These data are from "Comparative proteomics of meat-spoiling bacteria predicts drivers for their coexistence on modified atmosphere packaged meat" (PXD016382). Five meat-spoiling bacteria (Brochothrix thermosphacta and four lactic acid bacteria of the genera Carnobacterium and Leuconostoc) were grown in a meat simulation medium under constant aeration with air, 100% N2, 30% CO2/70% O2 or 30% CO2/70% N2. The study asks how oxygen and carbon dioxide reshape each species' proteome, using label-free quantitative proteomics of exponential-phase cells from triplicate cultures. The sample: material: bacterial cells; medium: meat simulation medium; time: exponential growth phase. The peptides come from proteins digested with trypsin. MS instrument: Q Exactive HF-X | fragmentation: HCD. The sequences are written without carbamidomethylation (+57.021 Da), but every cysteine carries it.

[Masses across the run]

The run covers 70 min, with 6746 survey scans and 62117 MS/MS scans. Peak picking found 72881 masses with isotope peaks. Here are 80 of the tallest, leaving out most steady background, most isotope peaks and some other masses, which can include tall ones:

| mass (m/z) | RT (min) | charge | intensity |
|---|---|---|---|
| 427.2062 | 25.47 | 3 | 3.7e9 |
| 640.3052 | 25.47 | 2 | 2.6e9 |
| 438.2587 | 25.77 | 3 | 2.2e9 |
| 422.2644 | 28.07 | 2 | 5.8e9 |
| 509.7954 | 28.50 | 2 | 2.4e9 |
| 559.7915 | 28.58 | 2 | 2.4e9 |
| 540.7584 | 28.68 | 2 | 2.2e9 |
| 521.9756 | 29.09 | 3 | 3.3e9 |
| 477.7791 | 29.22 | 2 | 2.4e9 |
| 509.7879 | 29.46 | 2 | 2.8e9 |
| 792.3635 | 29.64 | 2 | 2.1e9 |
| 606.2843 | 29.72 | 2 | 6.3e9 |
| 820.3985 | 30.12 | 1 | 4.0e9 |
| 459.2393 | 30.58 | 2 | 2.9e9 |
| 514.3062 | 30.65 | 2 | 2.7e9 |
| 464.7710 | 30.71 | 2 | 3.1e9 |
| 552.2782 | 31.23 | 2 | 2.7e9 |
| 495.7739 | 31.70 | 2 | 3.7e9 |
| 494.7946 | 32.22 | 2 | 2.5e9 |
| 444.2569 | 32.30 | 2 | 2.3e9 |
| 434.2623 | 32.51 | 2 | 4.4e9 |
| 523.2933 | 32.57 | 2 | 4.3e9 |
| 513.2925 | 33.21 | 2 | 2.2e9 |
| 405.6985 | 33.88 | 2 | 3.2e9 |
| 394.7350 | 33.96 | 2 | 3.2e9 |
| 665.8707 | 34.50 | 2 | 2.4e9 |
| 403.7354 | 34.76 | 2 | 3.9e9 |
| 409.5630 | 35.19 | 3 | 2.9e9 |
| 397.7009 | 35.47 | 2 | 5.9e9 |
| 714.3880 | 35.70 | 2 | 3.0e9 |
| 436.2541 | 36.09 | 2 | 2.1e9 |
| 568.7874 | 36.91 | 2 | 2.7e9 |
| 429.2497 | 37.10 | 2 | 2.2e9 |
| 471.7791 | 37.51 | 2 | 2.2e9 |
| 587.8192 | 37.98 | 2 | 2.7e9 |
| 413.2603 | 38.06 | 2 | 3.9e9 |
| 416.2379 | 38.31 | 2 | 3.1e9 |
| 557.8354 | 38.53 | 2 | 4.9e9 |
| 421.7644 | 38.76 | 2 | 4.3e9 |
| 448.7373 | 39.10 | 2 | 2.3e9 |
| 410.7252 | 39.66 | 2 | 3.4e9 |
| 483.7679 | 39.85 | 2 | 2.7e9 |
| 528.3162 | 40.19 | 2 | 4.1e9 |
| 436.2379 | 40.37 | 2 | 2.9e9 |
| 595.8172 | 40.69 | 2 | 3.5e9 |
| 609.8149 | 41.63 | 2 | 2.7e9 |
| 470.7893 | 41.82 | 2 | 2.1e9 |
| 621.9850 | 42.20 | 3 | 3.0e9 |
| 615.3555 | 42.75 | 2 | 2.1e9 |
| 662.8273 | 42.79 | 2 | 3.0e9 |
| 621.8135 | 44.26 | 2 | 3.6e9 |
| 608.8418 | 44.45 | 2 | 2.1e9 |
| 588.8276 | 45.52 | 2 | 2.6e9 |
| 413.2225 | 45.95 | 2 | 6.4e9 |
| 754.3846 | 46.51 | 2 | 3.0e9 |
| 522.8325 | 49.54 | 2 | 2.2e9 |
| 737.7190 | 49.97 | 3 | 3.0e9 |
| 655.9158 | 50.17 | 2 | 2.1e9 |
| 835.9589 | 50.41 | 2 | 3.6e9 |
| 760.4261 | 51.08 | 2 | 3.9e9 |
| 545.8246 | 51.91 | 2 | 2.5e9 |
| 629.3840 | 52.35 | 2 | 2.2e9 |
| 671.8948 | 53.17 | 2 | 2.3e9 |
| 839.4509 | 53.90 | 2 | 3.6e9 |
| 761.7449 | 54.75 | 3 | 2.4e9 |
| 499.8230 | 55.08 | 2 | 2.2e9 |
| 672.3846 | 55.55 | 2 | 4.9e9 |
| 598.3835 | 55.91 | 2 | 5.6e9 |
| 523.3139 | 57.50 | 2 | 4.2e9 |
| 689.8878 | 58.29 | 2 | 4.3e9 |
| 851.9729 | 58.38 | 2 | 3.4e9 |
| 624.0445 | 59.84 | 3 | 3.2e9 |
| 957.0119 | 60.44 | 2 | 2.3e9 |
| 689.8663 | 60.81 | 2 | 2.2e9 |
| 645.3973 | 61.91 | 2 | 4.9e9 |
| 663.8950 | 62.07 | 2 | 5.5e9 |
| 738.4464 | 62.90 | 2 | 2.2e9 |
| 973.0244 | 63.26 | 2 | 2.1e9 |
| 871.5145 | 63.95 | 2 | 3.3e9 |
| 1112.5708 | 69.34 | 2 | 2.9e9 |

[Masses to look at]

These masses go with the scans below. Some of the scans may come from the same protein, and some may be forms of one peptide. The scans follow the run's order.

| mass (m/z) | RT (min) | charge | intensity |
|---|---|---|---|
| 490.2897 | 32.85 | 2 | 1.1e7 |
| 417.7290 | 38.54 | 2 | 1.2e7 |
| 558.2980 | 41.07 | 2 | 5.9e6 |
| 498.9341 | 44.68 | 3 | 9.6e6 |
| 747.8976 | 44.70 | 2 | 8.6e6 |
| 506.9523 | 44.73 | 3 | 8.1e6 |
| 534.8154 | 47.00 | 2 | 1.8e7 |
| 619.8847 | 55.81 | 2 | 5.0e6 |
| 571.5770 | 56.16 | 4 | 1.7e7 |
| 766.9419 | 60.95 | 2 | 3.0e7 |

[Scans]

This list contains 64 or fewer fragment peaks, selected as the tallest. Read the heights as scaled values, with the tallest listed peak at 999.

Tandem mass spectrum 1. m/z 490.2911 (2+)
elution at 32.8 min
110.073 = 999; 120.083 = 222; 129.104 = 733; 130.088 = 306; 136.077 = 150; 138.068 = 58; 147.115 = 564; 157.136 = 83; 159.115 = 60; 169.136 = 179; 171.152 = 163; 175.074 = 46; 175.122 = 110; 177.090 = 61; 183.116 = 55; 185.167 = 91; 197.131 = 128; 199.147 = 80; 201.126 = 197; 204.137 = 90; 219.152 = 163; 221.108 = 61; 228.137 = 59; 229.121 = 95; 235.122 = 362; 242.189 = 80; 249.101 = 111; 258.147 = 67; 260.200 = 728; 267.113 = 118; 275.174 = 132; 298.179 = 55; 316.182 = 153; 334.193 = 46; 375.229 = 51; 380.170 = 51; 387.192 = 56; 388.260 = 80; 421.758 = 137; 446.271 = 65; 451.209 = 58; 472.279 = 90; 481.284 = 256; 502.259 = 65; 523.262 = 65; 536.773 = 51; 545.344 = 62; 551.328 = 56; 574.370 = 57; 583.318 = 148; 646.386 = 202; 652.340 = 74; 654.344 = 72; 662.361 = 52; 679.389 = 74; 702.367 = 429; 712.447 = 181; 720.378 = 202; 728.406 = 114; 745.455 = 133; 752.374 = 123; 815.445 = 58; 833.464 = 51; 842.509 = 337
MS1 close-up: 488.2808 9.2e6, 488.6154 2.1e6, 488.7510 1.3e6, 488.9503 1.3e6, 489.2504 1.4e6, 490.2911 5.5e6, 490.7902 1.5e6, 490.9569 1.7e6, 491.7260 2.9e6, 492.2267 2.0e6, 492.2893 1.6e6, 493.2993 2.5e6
Matches:
  HPVTVADLK	very high
Protein: Formate--tetrahydrofolate ligase (fhs, A0A7Z8CX79)
Interpreted peaks:
147.115,y1
260.200,y2
375.229,y3
446.271,y4
646.386,y6
745.455,y7
842.509,y8
421.758,y8^2
235.122,b2
334.193,b3
720.378,b7
833.464,b8
129.104,y1-18
130.088,y1-17
242.189,y2-18
316.182,b3-18
702.367,b7-18
815.445,b8-18
481.284,prec-18^2
169.136,int. PV-28
183.116,int. VT-18
197.131,int. PV
201.126,int. VT
229.121,int. DL
298.179,int. PVT
387.192,int. TVAD
583.318,int. PVTVAD
110.073,immonium H

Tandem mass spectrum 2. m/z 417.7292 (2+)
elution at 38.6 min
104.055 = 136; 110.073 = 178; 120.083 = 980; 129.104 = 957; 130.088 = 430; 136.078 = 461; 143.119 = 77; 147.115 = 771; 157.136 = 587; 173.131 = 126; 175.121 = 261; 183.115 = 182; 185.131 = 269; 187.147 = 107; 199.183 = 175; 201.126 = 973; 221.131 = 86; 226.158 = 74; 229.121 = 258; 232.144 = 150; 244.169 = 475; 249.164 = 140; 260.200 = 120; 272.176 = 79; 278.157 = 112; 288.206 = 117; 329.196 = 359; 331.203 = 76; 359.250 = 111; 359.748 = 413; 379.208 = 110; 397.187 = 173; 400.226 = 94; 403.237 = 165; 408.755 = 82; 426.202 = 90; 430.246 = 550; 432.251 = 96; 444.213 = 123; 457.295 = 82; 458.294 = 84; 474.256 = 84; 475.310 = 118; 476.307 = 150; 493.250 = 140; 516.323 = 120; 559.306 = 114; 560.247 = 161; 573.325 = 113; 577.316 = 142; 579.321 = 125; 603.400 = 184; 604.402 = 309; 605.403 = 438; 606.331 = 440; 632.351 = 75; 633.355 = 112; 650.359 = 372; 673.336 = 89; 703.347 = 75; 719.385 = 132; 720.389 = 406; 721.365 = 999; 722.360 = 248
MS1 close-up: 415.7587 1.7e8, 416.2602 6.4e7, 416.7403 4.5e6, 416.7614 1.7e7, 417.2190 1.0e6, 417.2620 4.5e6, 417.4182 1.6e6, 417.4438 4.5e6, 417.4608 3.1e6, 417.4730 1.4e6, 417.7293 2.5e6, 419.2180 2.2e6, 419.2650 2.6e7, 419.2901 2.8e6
Matches:
  IDLNTMK	very high
Protein: Formate--tetrahydrofolate ligase (fhs, A0A7Z8CX79)
Interpreted peaks:
147.115,y1
278.157,y2
379.208,y3
493.250,y4
606.331,y5
721.365,y6
229.121,b2
129.104,y1-18
130.088,y1-17
703.347,y6-18
201.126,a2
444.213,int. DLNT
104.055,immonium M

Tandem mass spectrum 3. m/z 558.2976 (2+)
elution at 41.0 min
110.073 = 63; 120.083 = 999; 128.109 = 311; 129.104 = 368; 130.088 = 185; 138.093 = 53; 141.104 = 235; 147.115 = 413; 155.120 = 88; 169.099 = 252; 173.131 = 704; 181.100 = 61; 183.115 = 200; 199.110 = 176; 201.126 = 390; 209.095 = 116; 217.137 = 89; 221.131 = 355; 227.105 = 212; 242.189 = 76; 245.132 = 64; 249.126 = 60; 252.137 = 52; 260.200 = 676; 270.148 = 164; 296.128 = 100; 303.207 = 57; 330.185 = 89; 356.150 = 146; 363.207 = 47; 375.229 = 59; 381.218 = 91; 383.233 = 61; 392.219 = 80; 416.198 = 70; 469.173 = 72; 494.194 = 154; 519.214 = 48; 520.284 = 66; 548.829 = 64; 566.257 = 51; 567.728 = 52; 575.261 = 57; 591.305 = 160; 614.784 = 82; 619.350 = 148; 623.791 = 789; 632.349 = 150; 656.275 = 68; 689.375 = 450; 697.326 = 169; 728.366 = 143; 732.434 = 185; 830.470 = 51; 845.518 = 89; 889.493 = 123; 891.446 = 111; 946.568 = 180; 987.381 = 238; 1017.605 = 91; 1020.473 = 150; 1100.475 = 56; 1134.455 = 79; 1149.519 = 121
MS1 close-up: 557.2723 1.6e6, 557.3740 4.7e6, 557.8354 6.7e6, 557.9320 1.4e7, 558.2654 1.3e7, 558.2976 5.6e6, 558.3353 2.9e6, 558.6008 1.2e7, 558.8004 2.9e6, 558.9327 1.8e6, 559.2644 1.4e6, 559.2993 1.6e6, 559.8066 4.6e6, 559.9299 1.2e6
Matches:
  EPSLGPTMGVK	very high
Protein: Formate--tetrahydrofolate ligase (fhs, A0A7Z8CX79)
Interpreted peaks:
147.115,y1
303.207,y3
632.349,y6
689.375,y7
889.493,y9
227.105,b2
129.104,y1-18
130.088,y1-17
209.095,b2-18
296.128,b3-18
199.110,a2

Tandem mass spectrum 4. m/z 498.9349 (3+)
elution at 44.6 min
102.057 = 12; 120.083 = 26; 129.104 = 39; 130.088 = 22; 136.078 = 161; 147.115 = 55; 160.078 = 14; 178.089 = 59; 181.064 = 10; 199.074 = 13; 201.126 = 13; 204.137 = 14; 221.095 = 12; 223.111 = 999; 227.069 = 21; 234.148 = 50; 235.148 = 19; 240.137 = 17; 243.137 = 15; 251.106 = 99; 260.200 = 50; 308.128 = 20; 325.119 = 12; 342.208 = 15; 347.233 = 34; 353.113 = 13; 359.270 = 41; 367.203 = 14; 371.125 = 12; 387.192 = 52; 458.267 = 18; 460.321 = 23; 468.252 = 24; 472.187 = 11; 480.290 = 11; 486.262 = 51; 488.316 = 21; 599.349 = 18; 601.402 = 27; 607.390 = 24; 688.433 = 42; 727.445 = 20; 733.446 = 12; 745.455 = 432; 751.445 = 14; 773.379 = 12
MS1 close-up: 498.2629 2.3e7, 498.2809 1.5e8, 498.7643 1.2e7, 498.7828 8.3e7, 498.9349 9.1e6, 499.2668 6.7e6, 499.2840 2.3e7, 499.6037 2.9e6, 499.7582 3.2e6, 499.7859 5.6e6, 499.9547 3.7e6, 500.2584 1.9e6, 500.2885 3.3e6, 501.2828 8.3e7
Matches:
  VKLDSDDLELYGK	high
Protein: Formate--tetrahydrofolate ligase (fhs, A0A7Z8CX79)
Interpreted peaks:
147.115,y1
204.137,y2
367.203,y3
480.290,y4
773.379,b7
387.192,b7^2
129.104,y1-18
130.088,y1-17
102.057,immonium E
136.078,immonium Y
Another precursor seems to contribute: SYGSLEVLK, 2+, precursor 498.28. Ions: b2 251.106, y2 260.200, b3 308.128, y3 359.270, y4 488.316, y5 601.402, y6 688.433, y7 745.455

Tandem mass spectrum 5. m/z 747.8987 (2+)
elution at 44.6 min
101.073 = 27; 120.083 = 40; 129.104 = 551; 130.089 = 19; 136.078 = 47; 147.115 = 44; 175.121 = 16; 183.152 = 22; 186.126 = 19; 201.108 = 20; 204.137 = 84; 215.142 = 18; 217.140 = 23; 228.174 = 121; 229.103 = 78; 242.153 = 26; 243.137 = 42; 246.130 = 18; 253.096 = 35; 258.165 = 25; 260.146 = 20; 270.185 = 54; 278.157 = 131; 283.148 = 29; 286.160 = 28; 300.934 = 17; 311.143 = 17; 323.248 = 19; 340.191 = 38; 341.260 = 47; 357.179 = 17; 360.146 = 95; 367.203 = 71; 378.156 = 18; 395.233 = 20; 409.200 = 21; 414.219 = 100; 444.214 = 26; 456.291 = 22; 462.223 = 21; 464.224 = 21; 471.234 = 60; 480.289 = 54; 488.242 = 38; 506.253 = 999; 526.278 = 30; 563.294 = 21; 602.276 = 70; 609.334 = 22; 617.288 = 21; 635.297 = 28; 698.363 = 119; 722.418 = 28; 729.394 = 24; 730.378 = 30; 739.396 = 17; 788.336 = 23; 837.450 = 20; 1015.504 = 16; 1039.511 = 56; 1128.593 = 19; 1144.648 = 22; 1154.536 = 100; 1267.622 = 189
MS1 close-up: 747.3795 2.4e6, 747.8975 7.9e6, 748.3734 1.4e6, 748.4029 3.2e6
Same neutral mass as scan 4, in a different charge state and at about the same time. Shared peaks include scan 4's y1, y2, y3 and y4.
Matches:
  VKLDSDDLELYGK	very high
Protein: Formate--tetrahydrofolate ligase (fhs, A0A7Z8CX79)
Interpreted peaks:
147.115,y1
204.137,y2
367.203,y3
480.289,y4
609.334,y5
722.418,y6
837.450,y7
1039.511,y9
1154.536,y10
1267.622,y11
698.363,y12^2
228.174,b2
341.260,b3
456.291,b4
1015.504,b9
1128.593,b10
129.104,y1-18
130.089,y1-17
186.126,y2-18
323.248,b3-18
136.078,immonium Y

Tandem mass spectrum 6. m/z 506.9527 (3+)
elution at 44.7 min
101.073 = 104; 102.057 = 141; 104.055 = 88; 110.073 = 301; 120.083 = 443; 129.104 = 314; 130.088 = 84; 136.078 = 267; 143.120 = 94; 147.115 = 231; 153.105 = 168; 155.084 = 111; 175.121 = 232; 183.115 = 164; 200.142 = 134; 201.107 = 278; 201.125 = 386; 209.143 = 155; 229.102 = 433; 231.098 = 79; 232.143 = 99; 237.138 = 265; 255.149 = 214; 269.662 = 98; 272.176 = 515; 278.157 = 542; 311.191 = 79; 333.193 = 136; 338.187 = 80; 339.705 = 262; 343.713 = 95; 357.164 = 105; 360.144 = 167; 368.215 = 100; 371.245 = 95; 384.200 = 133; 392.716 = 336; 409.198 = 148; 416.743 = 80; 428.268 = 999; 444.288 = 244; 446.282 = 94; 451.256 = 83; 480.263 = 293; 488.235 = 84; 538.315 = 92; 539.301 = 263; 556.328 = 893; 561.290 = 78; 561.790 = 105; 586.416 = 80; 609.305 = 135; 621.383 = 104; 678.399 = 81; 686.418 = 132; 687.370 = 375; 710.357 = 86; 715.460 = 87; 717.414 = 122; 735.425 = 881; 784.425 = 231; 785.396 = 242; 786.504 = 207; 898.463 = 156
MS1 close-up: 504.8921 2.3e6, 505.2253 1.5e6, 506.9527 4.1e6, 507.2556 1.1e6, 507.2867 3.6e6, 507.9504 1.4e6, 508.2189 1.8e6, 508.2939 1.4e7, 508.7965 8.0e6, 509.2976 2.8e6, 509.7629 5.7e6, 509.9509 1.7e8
Matches:
  HVTIGLGGPMQGVPR	very high
Protein: Formate--tetrahydrofolate ligase (fhs, A0A7Z8CX79)
Interpreted peaks:
175.121,y1
272.176,y2
371.245,y3
428.268,y4
556.328,y5
687.370,y6
784.425,y7
392.716,y7^2
898.463,y9
237.138,b2
338.187,b3
621.383,b6
311.191,b6^2
678.399,b7
339.705,b7^2
735.425,b8
368.215,b8^2
416.743,b9^2
255.149,y2-17
539.301,y5-17
384.200,y7-17^2
717.414,b8-18
209.143,a2
155.084,int. GP
183.115,int. VT-18
201.107,int. PM-28
201.125,int. VT
229.102,int. PM
357.164,int. PMQ
101.073,immonium Q
104.055,immonium M
110.073,immonium H

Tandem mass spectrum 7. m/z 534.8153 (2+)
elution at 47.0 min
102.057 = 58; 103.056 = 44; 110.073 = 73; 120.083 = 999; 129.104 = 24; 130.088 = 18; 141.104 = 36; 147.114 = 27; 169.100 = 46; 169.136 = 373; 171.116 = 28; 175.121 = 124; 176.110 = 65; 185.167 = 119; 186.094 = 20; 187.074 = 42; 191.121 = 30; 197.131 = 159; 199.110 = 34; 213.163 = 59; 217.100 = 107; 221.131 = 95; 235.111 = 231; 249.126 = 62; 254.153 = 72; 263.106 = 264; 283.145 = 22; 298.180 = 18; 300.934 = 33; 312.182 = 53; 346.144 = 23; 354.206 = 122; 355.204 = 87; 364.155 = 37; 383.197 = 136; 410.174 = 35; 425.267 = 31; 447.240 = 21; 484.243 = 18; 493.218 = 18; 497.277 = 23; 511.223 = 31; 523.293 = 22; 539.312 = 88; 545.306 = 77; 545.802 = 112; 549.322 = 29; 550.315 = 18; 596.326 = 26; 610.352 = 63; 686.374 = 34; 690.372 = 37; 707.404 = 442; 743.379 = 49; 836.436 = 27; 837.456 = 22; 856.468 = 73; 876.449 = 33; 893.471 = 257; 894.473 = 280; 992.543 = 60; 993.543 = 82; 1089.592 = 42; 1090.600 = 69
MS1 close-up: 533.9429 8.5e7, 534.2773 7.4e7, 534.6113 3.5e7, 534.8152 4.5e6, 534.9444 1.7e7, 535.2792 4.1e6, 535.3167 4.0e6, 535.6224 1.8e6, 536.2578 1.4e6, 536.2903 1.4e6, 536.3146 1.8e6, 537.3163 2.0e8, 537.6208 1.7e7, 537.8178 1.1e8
Matches:
  IVIGYTFQK	very high
Protein: Formate--tetrahydrofolate ligase (fhs, A0A7Z8CX79)
Interpreted peaks:
147.114,y1
523.293,y4
743.379,y6
856.468,y7
213.163,b2
129.104,y1-18
130.088,y1-17
185.167,a2
120.083,immonium F

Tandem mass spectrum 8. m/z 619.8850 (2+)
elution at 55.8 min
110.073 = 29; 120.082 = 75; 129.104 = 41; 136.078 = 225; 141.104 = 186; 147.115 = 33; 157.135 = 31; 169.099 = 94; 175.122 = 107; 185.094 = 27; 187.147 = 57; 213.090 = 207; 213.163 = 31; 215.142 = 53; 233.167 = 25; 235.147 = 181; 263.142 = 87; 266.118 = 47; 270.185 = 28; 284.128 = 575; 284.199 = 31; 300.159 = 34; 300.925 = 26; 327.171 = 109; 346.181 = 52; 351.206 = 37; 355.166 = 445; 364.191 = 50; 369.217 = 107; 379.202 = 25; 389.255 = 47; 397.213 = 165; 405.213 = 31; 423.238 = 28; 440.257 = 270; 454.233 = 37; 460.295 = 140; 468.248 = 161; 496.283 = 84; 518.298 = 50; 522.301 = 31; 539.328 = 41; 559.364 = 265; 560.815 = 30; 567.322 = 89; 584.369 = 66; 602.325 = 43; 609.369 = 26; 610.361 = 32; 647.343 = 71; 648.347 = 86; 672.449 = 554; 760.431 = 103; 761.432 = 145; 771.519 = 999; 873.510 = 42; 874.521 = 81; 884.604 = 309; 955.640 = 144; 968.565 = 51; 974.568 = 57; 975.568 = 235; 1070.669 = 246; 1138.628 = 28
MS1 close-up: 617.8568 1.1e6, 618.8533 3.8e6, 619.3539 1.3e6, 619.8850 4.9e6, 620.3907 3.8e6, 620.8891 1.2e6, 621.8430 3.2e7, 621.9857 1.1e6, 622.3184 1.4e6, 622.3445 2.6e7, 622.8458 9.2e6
Matches:
  APDAIVIVATIR	very high
Protein: Formate--tetrahydrofolate ligase (fhs, A0A7Z8CX79)
Interpreted peaks:
175.122,y1
389.255,y3
460.295,y4
559.364,y5
672.449,y6
771.519,y7
884.604,y8
955.640,y9
1070.669,y10
584.369,y11^2
169.099,b2
284.128,b3
355.166,b4
468.248,b5
567.322,b6
266.118,b3-18
141.104,a2
327.171,a4
440.257,a5
539.328,a6
185.094,int. PD-28
187.147,int. TI-28
213.090,int. PD
213.163,int. IV
215.142,int. TI
284.199,int. AIV
300.159,int. DAI
397.213,int. PDAI
496.283,int. PDAIV
609.369,int. PDAIVI
Another precursor seems to contribute: VYTLLELTER, 2+, precursor 618.85. Ions: b2 263.142, b3 364.191, y3 405.213, y4 518.298, y5 647.343, y6 760.431, y7 873.510, y8 974.568

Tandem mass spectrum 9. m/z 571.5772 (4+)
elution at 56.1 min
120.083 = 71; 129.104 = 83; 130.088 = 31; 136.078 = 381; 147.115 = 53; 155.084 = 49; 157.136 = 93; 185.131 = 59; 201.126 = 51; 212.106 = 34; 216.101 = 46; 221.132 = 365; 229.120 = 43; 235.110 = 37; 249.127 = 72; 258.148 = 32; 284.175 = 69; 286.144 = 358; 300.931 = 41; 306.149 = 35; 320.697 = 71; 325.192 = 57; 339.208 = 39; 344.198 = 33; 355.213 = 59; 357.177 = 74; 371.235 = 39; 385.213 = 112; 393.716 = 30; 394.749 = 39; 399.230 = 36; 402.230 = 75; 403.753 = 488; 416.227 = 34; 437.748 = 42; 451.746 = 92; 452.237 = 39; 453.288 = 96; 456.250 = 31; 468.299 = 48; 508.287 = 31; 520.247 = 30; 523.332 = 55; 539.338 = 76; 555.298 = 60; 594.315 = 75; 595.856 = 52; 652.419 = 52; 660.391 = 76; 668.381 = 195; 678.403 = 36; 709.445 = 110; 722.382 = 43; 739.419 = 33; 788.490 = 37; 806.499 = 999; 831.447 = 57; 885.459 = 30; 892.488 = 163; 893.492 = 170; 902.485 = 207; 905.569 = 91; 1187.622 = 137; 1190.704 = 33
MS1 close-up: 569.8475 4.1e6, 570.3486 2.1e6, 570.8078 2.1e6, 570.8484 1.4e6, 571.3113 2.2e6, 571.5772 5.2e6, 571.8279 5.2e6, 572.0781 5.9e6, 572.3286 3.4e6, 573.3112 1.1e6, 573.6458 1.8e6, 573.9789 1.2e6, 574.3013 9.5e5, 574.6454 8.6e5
Matches:
  ALKMHGGISKDQLATENVAAVK picked at isotope +2	low
Protein: Formate--tetrahydrofolate ligase (fhs, A0A7Z8CX79), if the peptide is right
Interpreted peaks:
831.447,y8
416.227,y8^2
902.485,y9
451.746,y9^2
508.287,y10^2
885.459,y9-17

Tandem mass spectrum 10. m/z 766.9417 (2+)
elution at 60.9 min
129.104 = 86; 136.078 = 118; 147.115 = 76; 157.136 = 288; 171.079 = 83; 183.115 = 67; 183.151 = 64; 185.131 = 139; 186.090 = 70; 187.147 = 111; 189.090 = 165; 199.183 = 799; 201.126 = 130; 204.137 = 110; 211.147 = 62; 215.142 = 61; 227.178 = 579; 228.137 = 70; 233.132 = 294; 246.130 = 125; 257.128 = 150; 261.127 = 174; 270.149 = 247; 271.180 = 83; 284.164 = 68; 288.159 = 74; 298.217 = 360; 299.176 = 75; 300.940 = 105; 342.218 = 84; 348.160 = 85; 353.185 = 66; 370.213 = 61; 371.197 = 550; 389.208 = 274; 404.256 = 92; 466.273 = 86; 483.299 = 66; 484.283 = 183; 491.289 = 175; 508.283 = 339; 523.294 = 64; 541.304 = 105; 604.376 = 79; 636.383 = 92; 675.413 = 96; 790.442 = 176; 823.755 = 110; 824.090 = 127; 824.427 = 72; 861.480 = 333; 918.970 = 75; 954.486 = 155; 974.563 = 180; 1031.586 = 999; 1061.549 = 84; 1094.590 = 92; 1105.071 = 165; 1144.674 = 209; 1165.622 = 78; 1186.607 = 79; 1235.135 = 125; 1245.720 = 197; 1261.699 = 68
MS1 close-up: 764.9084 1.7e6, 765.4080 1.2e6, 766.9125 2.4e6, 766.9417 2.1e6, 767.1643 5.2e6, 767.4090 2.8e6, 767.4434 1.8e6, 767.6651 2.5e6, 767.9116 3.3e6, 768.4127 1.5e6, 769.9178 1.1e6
Matches:
  STVTIGLADALSSLGK	very high
Protein: Formate--tetrahydrofolate ligase (fhs, A0A7Z8CX79)
Interpreted peaks:
147.115,y1
204.137,y2
404.256,y4
491.289,y5
604.376,y6
675.413,y7
790.442,y8
861.480,y9
974.563,y10
1031.586,y11
1144.674,y12
1245.720,y13
189.090,b2
288.159,b3
389.208,b4
129.104,y1-18
171.079,b2-18
270.149,b3-18
371.197,b4-18
484.283,b5-18
541.304,b6-18
157.136,int. LA-28
183.115,int. TV-18
185.131,int. LA
187.147,int. TI-28
201.126,int. TV
215.142,int. TI
Another precursor seems to contribute: LIAIGGAPYSTLAEYLEHASIEEKPYTK, 4+, precursor 766.91. Ions: b2 227.178, b3 298.217, y4 508.283, y5 636.383, y9 1094.590, y10 1165.622

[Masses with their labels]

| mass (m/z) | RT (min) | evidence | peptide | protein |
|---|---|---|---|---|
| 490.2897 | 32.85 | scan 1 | HPVTVADLK | fhs |
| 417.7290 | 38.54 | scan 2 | IDLNTMK | fhs |
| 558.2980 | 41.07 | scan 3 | EPSLGPTMGVK | fhs |
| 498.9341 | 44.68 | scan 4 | VKLDSDDLELYGK | fhs |
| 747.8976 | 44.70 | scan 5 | VKLDSDDLELYGK | fhs |
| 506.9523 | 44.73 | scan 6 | HVTIGLGGPMQGVPR | fhs |
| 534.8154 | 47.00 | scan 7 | IVIGYTFQK | fhs |
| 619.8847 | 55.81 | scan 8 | APDAIVIVATIR | fhs |
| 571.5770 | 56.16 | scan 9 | ALKMHGGISKDQLATENVAAVK picked at isotope +2 (uncertain) | fhs, if the peptide is right |
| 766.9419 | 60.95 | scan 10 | STVTIGLADALSSLGK | fhs |

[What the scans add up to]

- Scans 1, 2, 3, 4, 5, 6, 7, 8 and 10: 8 peptides of Formate--tetrahydrofolate ligase (fhs, A0A7Z8CX79). These scans cover residues 24-36, 41-47, 73-88, 96-106, 177-191, 223-240 and 322-333 of its 558 residues. Scan 9 may belong here too.